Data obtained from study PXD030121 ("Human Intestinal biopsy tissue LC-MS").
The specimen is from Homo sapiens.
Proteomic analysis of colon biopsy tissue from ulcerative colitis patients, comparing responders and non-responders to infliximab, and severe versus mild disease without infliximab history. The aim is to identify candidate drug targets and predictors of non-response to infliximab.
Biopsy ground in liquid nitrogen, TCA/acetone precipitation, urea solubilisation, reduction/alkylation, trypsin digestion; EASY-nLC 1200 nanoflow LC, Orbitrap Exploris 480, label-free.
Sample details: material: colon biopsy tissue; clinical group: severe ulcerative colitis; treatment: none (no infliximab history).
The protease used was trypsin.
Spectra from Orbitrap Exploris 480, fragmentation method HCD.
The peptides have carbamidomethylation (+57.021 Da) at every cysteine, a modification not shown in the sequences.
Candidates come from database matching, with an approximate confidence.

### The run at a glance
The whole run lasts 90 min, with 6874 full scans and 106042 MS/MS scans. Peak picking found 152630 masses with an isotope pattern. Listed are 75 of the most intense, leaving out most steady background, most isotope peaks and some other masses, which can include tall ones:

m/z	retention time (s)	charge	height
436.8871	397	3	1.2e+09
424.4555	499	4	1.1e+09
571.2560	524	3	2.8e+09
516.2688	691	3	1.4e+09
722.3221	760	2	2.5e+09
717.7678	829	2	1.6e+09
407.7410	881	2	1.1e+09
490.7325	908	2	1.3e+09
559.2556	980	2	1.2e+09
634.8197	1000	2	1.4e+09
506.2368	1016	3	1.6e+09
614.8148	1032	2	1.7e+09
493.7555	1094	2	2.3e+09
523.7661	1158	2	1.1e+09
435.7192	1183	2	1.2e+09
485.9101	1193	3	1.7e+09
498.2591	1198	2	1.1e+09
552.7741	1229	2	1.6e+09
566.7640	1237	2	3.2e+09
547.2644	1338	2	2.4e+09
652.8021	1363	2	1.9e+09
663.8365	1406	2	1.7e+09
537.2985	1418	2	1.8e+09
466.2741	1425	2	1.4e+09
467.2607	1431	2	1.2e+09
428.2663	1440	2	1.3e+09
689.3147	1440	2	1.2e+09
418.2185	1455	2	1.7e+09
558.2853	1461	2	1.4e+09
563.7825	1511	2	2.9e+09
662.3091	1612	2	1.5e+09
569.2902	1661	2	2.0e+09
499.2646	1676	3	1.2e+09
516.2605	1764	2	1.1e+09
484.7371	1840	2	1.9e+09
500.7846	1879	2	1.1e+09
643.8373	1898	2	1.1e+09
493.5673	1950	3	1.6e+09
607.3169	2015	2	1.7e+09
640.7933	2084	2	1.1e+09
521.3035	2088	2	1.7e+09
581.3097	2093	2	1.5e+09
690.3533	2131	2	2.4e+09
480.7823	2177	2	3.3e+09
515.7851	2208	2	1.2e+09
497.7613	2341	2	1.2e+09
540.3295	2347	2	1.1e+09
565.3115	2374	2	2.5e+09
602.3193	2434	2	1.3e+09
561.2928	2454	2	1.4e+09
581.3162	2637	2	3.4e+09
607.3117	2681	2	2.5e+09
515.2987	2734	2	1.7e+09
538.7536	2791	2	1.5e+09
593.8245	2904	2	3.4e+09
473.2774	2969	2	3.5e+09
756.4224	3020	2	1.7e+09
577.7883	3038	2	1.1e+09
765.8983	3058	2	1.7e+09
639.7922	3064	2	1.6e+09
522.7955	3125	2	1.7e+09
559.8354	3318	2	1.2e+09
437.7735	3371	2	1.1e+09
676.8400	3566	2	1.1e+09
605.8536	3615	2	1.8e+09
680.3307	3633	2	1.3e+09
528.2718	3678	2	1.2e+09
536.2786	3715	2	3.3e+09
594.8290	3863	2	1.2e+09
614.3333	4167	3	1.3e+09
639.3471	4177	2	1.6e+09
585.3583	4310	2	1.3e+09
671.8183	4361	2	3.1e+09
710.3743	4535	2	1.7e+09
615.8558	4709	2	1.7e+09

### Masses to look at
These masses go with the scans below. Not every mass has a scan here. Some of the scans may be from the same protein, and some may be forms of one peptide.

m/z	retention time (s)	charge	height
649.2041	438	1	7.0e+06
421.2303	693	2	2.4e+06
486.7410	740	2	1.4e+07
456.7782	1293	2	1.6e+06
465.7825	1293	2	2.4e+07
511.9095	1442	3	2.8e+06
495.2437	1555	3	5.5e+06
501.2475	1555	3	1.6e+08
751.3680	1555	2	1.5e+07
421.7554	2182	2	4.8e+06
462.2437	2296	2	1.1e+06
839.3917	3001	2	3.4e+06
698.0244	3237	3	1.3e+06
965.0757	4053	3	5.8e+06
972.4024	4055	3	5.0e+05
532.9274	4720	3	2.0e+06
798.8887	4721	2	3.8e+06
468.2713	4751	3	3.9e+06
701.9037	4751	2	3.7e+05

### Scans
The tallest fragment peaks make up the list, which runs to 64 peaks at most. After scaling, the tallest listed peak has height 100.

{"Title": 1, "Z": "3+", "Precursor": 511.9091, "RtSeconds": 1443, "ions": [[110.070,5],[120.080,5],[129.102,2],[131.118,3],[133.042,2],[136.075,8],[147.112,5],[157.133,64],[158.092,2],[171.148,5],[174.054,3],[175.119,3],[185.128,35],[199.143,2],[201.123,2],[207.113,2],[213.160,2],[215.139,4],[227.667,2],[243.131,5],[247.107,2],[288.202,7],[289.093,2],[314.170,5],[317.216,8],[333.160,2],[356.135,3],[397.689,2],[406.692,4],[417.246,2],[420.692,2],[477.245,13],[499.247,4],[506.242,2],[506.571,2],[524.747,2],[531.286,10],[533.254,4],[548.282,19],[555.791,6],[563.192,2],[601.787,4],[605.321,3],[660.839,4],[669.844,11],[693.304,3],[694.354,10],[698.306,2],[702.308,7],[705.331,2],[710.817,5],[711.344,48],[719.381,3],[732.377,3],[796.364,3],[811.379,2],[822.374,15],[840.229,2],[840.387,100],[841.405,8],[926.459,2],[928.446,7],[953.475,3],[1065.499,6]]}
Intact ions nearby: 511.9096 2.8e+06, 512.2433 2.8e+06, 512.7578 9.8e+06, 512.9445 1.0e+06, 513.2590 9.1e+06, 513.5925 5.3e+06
Putative peptide: IW[+31.9898]HHSFYNELR 90%
Source protein: Actin, aortic smooth muscle (ACTA2, P62736) (or a close relative)
Peak assignments:
mz,ion
110.070,imm. H
120.080,imm. F
136.075,imm. Y
158.092,y1-NH3
175.119,y1
215.139,int EL-CO
243.131,int EL
288.202,y2
356.135,int W[+31.9898]H
417.246,y3
420.692,b6^2
506.242,p-NH3^3
506.571,p-NH3^3 13C
524.747,y8-NH3^2
531.286,y4
533.254,y8^2
601.787,y9^2
693.304,b5
694.354,y5
702.308,y10-NH3^2
710.817,y10^2
822.374,b6-H2O
840.387,b6
841.405,y6
928.446,y7
1065.499,y8

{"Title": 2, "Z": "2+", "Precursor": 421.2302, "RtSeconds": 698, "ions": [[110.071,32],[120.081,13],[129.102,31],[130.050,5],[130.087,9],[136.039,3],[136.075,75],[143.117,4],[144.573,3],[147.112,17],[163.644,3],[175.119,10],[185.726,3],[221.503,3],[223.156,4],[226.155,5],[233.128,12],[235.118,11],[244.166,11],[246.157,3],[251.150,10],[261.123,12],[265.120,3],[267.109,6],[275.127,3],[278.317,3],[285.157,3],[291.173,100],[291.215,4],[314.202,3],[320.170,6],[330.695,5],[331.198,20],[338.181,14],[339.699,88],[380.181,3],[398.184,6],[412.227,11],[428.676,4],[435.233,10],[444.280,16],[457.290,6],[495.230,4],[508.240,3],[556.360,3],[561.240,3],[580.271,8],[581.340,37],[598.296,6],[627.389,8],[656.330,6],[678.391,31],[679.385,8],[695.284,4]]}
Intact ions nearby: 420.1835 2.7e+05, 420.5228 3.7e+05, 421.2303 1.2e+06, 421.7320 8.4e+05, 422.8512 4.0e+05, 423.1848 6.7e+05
Putative peptide: YPHLSPK 99%
Source protein: Chloride intracellular channel protein 2 (CLIC2, O15247)
Peak assignments:
mz,ion
110.071,imm. H
129.102,y1-H2O
130.087,y1-NH3
136.075,imm. Y
147.112,y1
223.156,int HL-CO
226.155,y2-H2O
233.128,a2
235.118,int PH
244.166,y2
251.150,int HL
261.123,b2
291.173,y5^2
320.170,int HLS-H2O
330.695,y6-H2O^2
331.198,y3
338.181,int HLS
339.699,y6^2
398.184,b3
412.227,p-H2O^2
435.233,int PHLS
444.280,y4
581.340,y5
598.296,b5
678.391,y6

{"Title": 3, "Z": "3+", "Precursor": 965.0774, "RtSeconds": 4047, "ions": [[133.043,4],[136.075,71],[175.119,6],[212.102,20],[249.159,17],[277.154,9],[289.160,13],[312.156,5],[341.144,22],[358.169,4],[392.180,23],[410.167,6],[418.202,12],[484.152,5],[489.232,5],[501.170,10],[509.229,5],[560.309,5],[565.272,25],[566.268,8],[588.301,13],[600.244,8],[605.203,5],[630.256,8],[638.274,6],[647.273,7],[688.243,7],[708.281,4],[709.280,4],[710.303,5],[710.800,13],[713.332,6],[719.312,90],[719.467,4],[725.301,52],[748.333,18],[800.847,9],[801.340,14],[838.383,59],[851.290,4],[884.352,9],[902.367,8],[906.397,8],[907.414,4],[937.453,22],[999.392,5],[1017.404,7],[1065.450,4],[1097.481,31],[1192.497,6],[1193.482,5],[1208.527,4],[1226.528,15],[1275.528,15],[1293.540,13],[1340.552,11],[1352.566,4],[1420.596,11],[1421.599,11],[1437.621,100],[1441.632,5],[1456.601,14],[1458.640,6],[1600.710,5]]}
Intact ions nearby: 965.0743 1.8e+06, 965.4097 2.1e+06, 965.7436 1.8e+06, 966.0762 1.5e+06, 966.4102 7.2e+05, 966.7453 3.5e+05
Putative peptide: IYDPVCGTDGNTYPNECVLCFENR 99%
Source protein: Serine protease inhibitor Kazal-type 1 (SPINK1, P00995)
Peak assignments:
mz,ion
133.043,imm. C(cam)
136.075,imm. Y
175.119,y1
212.102,int PN
249.159,a2
277.154,b2
289.160,y2
312.156,int DPV
341.144,int PNE
392.180,b3
418.202,y3
489.232,b4
560.309,a5
565.272,y4
588.301,b5
600.244,int PNECV
630.256,int PVCGTD
708.281,y5-NH3
710.303,y11-H2O^2
710.800,y11-NH3^2
719.312,y11^2
725.301,y5
748.333,b6
800.847,y12^2
838.383,y6
906.397,b8
937.453,y7
1097.481,y8
1192.497,b11
1208.527,y9-H2O
1226.528,y9
1275.528,b12-H2O
1293.540,b12
1340.552,y10
1420.596,y11-NH3
1421.599,y11-NH3 13C
1437.621,y11
1456.601,b13

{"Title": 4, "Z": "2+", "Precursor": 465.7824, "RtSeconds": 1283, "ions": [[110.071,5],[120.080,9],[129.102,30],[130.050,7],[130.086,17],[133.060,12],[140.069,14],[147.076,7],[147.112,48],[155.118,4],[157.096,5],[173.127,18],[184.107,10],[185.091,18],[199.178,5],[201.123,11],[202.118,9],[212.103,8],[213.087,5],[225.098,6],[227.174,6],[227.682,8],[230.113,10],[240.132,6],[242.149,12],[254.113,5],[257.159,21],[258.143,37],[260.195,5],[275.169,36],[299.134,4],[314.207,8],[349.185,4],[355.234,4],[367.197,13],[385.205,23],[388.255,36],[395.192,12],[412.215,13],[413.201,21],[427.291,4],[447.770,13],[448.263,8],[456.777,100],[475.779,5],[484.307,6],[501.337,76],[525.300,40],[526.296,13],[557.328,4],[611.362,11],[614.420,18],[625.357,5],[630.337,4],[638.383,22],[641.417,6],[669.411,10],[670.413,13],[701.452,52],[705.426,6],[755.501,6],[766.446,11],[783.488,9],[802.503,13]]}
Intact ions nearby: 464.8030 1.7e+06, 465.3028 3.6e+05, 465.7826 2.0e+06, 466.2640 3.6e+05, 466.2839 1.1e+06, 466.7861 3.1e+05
Putative peptide: QTSILIQK 99%
Source protein: Serine protease inhibitor Kazal-type 1 (SPINK1, P00995)
Peak assignments:
mz,ion
129.102,y1-H2O
130.086,y1-NH3
147.112,y1
173.127,int SI-CO
199.178,int IL-CO
201.123,int SI
202.118,a2
212.103,b2-H2O
213.087,b2-NH3
227.174,int IL
230.113,b2
242.149,int IQ
257.159,y2-H2O
258.143,y2-NH3
275.169,y2
299.134,b3-H2O
314.207,int SIL
355.234,int LIQ
388.255,y3
412.215,b4-H2O
413.201,b4-NH3
427.291,int SILI
456.777,p-H2O^2
484.307,y4-NH3
501.337,y4
525.300,b5-H2O
614.420,y5
638.383,b6-H2O
701.452,y6
766.446,b7-H2O
802.503,y7

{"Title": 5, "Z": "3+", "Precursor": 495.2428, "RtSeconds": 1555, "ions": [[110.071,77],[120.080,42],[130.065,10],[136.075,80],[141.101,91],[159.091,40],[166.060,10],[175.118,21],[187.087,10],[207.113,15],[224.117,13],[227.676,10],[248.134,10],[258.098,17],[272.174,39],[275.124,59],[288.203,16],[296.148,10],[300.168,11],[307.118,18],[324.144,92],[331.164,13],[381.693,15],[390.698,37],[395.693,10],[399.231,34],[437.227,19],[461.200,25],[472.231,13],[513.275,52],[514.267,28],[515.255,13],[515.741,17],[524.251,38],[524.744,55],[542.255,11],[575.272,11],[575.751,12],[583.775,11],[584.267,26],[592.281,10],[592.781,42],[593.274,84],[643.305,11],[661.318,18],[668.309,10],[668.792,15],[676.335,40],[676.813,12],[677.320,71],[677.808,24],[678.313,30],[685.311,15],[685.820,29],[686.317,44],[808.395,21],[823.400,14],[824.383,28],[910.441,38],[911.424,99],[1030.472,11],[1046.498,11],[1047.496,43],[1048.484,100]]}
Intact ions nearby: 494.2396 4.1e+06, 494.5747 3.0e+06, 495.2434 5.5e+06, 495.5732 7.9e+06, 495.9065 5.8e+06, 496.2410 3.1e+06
Relative to scan 1, this peptide measures about 50.00 Da lighter. The peaks in common include scan 1's y1 and y2. Shifted by that mass, divided by the ion's charge: that scan's y10^2 to 685.820.
Putative peptide: IWHHSFYNE[-18.0106]LR 90%
Source protein: Actin, aortic smooth muscle (ACTA2, P62736) (or a close relative)
Peak assignments:
mz,ion
110.071,imm. H
120.080,imm. F
136.075,imm. Y
159.091,imm. W
175.118,y1
248.134,y4-H2O^2
272.174,a2
275.124,int HH
288.203,y2
296.148,int WH-CO
300.168,b2
324.144,int WH
331.164,b5^2
395.693,b6-H2O^2
399.231,y3
437.227,b3
461.200,int WHH
513.275,y4
515.255,y8-H2O^2
515.741,y8-NH3^2
524.251,y8^2
583.775,y9-H2O^2
584.267,y9-NH3^2
592.781,y9^2
643.305,b5-H2O
661.318,b5
676.335,y5
676.813,y10-H2O^2
685.820,y10^2
686.317,y10^2 13C
808.395,b6
823.400,y6
910.441,y7
1030.472,y8-NH3
1047.496,y8

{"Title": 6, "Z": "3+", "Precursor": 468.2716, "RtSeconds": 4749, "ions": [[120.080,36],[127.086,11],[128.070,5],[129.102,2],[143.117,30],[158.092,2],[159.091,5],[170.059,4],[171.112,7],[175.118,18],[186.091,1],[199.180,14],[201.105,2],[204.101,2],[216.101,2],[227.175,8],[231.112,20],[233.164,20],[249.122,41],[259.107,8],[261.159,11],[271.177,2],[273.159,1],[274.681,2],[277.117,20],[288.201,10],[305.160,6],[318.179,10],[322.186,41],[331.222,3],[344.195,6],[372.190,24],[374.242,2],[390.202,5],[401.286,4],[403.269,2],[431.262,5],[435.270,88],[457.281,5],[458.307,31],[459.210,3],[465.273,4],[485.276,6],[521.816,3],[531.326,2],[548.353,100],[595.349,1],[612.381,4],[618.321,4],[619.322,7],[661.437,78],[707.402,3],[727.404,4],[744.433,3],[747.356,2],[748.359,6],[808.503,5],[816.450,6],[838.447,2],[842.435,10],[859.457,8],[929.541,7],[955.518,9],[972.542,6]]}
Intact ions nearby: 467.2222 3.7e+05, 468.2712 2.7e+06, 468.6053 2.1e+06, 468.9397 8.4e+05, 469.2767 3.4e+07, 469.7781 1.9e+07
Putative peptide: GLFIIDDK[+43.0058]GILR 90%
Source protein: Peroxiredoxin-1 (PRDX1, Q06830) (or a close relative)
Peak assignments:
mz,ion
120.080,imm. F
143.117,a2
158.092,y1-NH3
171.112,b2
175.118,y1
271.177,y2-NH3
288.201,y2
318.179,b3
374.242,int LFI
401.286,y3
403.269,a4
431.262,b4
458.307,y4
612.381,y5-NH3
727.404,y6-NH3
744.433,y6
842.435,y7-NH3
859.457,y7
955.518,y8-NH3
972.542,y8

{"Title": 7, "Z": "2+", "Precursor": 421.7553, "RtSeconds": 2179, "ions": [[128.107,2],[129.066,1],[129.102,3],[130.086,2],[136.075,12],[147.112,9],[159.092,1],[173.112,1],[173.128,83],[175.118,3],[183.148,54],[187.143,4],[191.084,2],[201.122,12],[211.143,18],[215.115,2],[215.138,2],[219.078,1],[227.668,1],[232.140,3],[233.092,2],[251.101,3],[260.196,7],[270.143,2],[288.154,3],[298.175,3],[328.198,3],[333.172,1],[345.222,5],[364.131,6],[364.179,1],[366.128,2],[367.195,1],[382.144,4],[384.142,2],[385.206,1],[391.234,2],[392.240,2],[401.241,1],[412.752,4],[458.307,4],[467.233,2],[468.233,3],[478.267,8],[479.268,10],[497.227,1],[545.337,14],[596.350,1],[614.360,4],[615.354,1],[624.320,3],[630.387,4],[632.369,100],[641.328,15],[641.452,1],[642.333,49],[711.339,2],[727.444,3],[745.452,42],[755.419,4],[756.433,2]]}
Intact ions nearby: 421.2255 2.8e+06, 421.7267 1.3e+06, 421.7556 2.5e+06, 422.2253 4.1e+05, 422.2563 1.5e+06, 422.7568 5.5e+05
Putative peptide: PLSSILGR 99%
Source protein: SHC-transforming protein 1 (SHC1, P29353)
Peak assignments:
mz,ion
173.128,int LS-CO
175.118,y1
183.148,a2
201.122,int LS
211.143,b2
215.115,y2-NH3
232.140,y2
270.143,int LSS-H2O
288.154,int LSS
298.175,b3
328.198,y3-NH3
345.222,y3
367.195,b4-H2O
385.206,b4
412.752,p-H2O^2
458.307,y4
545.337,y5
614.360,y6-H2O
632.369,y6
727.444,y7-H2O
745.452,y7

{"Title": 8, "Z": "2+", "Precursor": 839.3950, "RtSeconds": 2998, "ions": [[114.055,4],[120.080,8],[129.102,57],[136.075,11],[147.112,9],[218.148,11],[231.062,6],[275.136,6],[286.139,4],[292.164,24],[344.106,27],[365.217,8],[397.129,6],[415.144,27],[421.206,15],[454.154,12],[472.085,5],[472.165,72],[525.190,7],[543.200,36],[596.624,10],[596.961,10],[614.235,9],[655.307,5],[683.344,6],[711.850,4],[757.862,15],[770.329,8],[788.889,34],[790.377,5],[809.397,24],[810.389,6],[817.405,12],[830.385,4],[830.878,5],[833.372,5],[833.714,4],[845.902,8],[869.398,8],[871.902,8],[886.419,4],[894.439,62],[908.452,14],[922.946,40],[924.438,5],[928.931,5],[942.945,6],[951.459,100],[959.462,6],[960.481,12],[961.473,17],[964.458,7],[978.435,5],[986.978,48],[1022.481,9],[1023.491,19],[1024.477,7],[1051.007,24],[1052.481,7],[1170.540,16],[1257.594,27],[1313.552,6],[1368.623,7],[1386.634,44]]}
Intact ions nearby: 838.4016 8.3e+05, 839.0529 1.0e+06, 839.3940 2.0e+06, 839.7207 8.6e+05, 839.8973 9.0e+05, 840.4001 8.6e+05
Putative peptide: YKESFDVGCNLFAK 99%
Source protein: Chloride intracellular channel protein 2 (CLIC2, O15247)
Peak assignments:
mz,ion
120.080,imm. F
129.102,y1-H2O
136.075,imm. Y
147.112,y1
218.148,y2
275.136,b2-NH3
292.164,b2
365.217,y3
421.206,b3
655.307,b5
757.862,y13^2
770.329,b6
809.397,y7
830.385,p-H2O^2
830.878,p-NH3^2
869.398,b7
908.452,y8
1023.491,y9
1170.540,y10
1257.594,y11
1368.623,y12-H2O
1386.634,y12

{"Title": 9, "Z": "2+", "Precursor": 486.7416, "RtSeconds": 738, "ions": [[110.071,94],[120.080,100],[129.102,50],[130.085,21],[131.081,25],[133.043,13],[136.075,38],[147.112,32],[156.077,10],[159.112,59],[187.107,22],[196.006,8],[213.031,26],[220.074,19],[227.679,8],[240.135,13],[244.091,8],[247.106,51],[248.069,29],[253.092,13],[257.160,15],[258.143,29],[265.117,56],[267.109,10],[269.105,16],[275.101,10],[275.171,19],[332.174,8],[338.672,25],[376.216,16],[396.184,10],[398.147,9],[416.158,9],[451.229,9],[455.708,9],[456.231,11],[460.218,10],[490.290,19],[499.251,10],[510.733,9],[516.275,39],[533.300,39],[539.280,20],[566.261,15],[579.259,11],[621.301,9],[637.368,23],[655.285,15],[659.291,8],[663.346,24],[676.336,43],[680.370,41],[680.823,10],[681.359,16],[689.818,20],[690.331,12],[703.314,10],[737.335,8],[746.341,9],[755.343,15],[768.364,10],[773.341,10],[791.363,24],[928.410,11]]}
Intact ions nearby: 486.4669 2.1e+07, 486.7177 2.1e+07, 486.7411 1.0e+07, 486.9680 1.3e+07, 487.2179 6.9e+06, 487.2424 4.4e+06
Putative peptide: EYFSK[+43.0058]QK 90%
Source protein: Peroxiredoxin-1 (PRDX1, Q06830)
Peak assignments:
mz,ion
120.080,imm. F
129.102,y1-H2O
130.085,y1-NH3
136.075,imm. Y
147.112,y1
257.160,y2-H2O
258.143,y2-NH3
265.117,a2
275.101,b2-H2O
275.171,y2
332.174,y5-NH3^2
516.275,y4-NH3
533.300,y4
663.346,y5-NH3
680.370,y5

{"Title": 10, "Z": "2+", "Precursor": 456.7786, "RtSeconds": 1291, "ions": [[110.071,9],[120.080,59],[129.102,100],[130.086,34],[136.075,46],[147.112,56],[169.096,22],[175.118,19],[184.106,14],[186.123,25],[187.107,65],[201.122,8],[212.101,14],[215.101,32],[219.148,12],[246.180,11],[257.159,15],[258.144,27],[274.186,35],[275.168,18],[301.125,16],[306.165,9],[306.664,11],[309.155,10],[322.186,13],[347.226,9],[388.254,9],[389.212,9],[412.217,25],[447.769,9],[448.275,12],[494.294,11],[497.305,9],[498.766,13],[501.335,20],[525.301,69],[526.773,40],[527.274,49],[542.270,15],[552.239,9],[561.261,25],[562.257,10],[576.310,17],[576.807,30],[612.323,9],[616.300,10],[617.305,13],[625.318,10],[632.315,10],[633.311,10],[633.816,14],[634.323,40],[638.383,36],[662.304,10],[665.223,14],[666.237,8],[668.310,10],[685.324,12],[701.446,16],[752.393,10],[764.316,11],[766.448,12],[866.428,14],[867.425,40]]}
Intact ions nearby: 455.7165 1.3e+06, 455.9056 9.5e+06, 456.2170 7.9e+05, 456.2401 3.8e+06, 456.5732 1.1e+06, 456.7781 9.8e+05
Relative to scan 4, this peptide measures about 18.01 Da lighter. Shared peaks include scan 4's y1, y2, y3, y4 and y6. Shifted by that mass: scan 4's b2 to 212.101.
Putative peptide: QT[-18.0106]SILIQK 85%
Source protein: Serine protease inhibitor Kazal-type 1 (SPINK1, P00995)
Peak assignments:
mz,ion
129.102,y1-H2O
130.086,y1-NH3
147.112,y1
184.106,a2
212.101,b2
257.159,y2-H2O
258.144,y2-NH3
275.168,y2
388.254,y3
412.217,b4
447.769,p-H2O^2
497.305,a5
501.335,y4
525.301,b5
638.383,b6
701.446,y6
766.448,b7

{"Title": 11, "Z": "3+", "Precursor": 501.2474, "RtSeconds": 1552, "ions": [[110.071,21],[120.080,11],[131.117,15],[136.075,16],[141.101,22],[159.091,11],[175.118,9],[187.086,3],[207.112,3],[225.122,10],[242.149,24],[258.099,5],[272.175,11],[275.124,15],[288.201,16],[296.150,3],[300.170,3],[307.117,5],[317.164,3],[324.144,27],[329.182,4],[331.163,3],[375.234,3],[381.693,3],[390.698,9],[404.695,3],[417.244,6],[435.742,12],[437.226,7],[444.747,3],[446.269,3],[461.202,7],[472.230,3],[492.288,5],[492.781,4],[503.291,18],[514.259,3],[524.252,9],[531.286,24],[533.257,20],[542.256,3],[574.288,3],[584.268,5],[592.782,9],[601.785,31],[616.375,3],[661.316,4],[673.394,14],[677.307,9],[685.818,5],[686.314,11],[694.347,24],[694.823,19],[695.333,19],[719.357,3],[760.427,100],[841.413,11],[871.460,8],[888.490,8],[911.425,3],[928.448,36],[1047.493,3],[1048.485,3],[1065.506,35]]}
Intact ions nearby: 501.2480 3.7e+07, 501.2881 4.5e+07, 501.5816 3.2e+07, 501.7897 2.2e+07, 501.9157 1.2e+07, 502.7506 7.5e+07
Compared with scan 5, this peptide measures about 18.01 Da heavier. Recurring here: scan 5's b2, b3, b5, b5^2, y1 and y2. Shifted by that mass: scan 5's y3 to 417.244, y4 to 531.286, y5 to 694.347, y6 to 841.413, y7 to 928.448.
Putative peptide: IWHHSFYNELR 99%
Source protein: Actin, aortic smooth muscle (ACTA2, P62736) (or a close relative)
Peak assignments:
mz,ion
110.071,imm. H
120.080,imm. F
136.075,imm. Y
159.091,imm. W
175.118,y1
272.175,a2
275.124,int HH
288.201,y2
296.150,int WH-CO
300.170,b2
324.144,int WH
331.163,b5^2
404.695,b6^2
417.244,y3
437.226,b3
461.202,int WHH
514.259,y4-NH3
524.252,y8-H2O^2
531.286,y4
533.257,y8^2
574.288,b4
592.782,y9-H2O^2
601.785,y9^2
661.316,b5
685.818,y10-H2O^2
686.314,y10-NH3^2
694.347,y5
694.823,y10^2
841.413,y6
911.425,y7-NH3
928.448,y7
1047.493,y8-H2O
1048.485,y8-NH3
1065.506,y8

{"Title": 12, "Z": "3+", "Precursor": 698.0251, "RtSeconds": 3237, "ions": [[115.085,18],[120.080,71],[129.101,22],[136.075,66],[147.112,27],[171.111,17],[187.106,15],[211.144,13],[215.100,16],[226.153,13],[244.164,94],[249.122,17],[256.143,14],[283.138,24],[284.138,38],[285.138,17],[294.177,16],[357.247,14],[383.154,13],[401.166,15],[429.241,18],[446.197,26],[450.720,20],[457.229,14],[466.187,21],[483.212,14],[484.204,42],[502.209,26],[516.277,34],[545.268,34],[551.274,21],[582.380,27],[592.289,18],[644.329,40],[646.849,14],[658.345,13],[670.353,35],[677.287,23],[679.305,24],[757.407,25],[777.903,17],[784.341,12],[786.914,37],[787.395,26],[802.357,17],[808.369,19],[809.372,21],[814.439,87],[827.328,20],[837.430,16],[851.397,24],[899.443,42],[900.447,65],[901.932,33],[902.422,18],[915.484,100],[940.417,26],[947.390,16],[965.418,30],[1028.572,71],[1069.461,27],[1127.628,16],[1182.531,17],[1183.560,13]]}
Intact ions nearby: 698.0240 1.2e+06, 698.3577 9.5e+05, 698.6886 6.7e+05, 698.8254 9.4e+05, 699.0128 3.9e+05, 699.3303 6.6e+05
Putative peptide: ESTTTPGQYVLTGLQSGQPK 90%
Source protein: SHC-transforming protein 1 (SHC1, P29353)
Peak assignments:
mz,ion
129.101,y1-H2O
136.075,imm. Y
147.112,y1
171.111,int GL
226.153,y2-H2O
244.164,y2
283.138,int PGQ
401.166,b4-H2O
429.241,y4
446.197,int PGQY
502.209,b5-H2O
516.277,y5
545.268,int PGQYV
644.329,y6
757.407,y7
777.903,y15-H2O^2
784.341,b8-H2O
786.914,y15^2
802.357,b8
814.439,y8
837.430,y16^2
915.484,y9
947.390,b9-H2O
965.418,b9
1028.572,y10
1127.628,y11

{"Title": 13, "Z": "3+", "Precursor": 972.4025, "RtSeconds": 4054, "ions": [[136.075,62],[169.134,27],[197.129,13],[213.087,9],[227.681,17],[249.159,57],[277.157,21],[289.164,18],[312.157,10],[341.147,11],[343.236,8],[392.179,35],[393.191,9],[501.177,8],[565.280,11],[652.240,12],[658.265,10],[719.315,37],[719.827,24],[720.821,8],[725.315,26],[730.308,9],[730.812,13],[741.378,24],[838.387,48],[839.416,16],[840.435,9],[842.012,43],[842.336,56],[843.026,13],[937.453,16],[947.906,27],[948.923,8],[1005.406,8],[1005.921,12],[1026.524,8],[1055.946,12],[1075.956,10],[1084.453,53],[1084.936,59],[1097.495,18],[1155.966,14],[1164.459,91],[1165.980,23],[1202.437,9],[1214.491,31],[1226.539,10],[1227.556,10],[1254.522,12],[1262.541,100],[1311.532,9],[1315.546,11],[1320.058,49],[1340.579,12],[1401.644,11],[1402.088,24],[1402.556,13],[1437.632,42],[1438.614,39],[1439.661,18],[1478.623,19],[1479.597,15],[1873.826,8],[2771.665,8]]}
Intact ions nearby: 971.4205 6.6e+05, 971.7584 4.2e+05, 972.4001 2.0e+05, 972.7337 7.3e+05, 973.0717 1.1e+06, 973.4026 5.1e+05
Against scan 3, the neutral mass is about 21.98 Da heavier. Recurring here: scan 3's y5, y6, y7, y8, y9, y10, y11 and y11^2. Moved by the same mass: that scan's b11 to 1214.491.
Putative peptide: IYDPVCGTDGNTYPNECVLCFENR + a sodium ion in place of a proton (+21.982 Da) (site open) 90%
Source protein: Serine protease inhibitor Kazal-type 1 (SPINK1, P00995)
Peak assignments:
mz,ion
136.075,imm. Y
169.134,int PV-CO
197.129,int PV
213.087,int DP
249.159,a2
277.157,b2
289.164,y2
312.157,int DPV
341.147,int PNE
392.179,b3
501.177,int PNEC
565.280,y4
652.240,int PVCGTD[+21.9819]
719.315,y11^2
725.315,y5
838.387,y6
937.453,y7
1005.406,y16^2
1055.946,y17^2
1075.956,y18-NH3^2
1084.453,y18^2
1097.495,y8
1155.966,y19-NH3^2
1164.459,y19^2
1214.491,b11
1226.539,y9
1262.541,y21^2
1311.532,y22-NH3^2
1315.546,b12
1320.058,y22^2
1340.579,y10
1437.632,y11
1478.623,b13

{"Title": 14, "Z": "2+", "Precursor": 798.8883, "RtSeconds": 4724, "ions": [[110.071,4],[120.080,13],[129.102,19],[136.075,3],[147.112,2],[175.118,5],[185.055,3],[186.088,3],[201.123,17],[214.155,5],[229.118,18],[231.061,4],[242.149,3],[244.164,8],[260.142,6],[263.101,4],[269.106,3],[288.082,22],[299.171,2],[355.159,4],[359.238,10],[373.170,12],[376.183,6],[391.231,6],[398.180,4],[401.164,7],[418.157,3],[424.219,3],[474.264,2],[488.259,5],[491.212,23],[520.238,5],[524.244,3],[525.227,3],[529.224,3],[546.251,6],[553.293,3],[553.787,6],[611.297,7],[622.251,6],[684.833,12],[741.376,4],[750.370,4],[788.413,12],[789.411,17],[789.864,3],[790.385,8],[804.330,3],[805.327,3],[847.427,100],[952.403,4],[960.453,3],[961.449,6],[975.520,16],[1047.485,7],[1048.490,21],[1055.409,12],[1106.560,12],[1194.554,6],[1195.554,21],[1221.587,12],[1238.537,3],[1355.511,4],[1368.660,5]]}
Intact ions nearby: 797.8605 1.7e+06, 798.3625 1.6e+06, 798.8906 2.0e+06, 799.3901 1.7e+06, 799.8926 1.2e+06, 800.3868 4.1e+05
Putative peptide: DLFDMKPFEDALR 99%
Source protein: SHC-transforming protein 1 (SHC1, P29353)
Peak assignments:
mz,ion
120.080,imm. F
175.118,y1
201.123,a2
229.118,b2
260.142,int MK
263.101,int FD
359.238,y3
376.183,b3
424.219,y7^2
474.264,y4
488.259,y8^2
491.212,b4
553.787,y9^2
611.297,y10^2
622.251,b5
684.833,y11^2
741.376,y12^2
750.370,y6
790.385,p-NH3^2
847.427,y7
975.520,y8
1106.560,y9
1221.587,y10
1238.537,b10
1368.660,y11

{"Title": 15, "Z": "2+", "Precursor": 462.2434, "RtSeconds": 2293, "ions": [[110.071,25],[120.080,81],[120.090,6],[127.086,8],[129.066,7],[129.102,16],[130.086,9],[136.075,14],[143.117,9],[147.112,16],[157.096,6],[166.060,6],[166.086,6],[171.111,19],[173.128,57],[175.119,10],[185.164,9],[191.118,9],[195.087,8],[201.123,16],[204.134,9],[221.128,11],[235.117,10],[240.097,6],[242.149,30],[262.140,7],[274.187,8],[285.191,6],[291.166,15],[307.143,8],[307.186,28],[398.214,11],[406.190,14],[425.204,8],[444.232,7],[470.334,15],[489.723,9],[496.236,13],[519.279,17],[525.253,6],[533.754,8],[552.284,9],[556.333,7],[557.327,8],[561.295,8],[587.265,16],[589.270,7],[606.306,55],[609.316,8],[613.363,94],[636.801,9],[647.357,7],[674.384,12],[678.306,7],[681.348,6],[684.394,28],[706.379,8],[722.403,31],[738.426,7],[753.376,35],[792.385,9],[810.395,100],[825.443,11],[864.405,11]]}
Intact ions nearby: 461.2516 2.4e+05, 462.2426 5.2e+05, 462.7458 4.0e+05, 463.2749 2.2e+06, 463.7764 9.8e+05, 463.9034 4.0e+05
Putative peptide: LGFSLDSGK 75%; else LGFSIDSGK 25%
Source protein: Integrin alpha-6 (ITGA6, P23229) (or a close relative)
Peak assignments, taking the likeliest candidate:
mz,ion
120.080,imm. F
129.102,y1-H2O
130.086,y1-NH3
143.117,a2
147.112,y1
171.111,b2
195.087,y4-NH3^2
204.134,y2
291.166,y3
406.190,y4
519.279,y5
606.306,y6
753.376,y7
792.385,y8-H2O
810.395,y8

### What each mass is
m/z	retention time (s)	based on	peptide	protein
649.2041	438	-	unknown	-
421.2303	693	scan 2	YPHLSPK	CLIC2
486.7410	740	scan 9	EYFSK[+43.0058]QK	PRDX1
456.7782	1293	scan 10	QT[-18.0106]SILIQK	SPINK1
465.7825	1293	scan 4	QTSILIQK	SPINK1
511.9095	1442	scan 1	IW[+31.9898]HHSFYNELR	ACTA2 (or a close relative)
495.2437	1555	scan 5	IWHHSFYNE[-18.0106]LR	ACTA2 (or a close relative)
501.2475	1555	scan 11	IWHHSFYNELR	ACTA2 (or a close relative)
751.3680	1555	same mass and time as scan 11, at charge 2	IWHHSFYNELR	ACTA2 (or a close relative)
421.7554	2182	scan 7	PLSSILGR	SHC1
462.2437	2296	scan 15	LGFSLDSGK (I or L uncertain)	ITGA6 (or a close relative)
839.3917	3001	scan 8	YKESFDVGCNLFAK	CLIC2
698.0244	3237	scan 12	ESTTTPGQYVLTGLQSGQPK	SHC1
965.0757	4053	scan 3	IYDPVCGTDGNTYPNECVLCFENR	SPINK1
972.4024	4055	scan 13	IYDPVCGTDGNTYPNECVLCFENR with a sodium ion in place of a proton (+21.982 Da) (unlocalised)	SPINK1
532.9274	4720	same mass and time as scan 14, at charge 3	DLFDMKPFEDALR	SHC1
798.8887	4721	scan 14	DLFDMKPFEDALR	SHC1
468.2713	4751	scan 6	GLFIIDDK[+43.0058]GILR	PRDX1 (or a close relative)
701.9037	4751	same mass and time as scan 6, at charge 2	GLFIIDDK[+43.0058]GILR	PRDX1 (or a close relative)

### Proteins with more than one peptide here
- Scans 2 and 8: 2 peptides of Chloride intracellular channel protein 2 (CLIC2, O15247). These scans cover residues 99-119 of its 247 residues.
- Scans 3, 4, 10 and 13: 2 peptides of Serine protease inhibitor Kazal-type 1 (SPINK1, P00995). These scans cover residues 42-65 and 68-75 of its 79 residues.
- Scans 6 and 9: 2 peptides of Peroxiredoxin-1 (PRDX1, Q06830). These scans cover residues 129-140 and 193-199 of its 199 residues. 1 of the peptides could also come from a close relative.
- Scans 7, 12 and 14: 3 peptides of SHC-transforming protein 1 (SHC1, P29353). These scans cover residues 215-222, 457-469 and 512-531 of its 583 residues.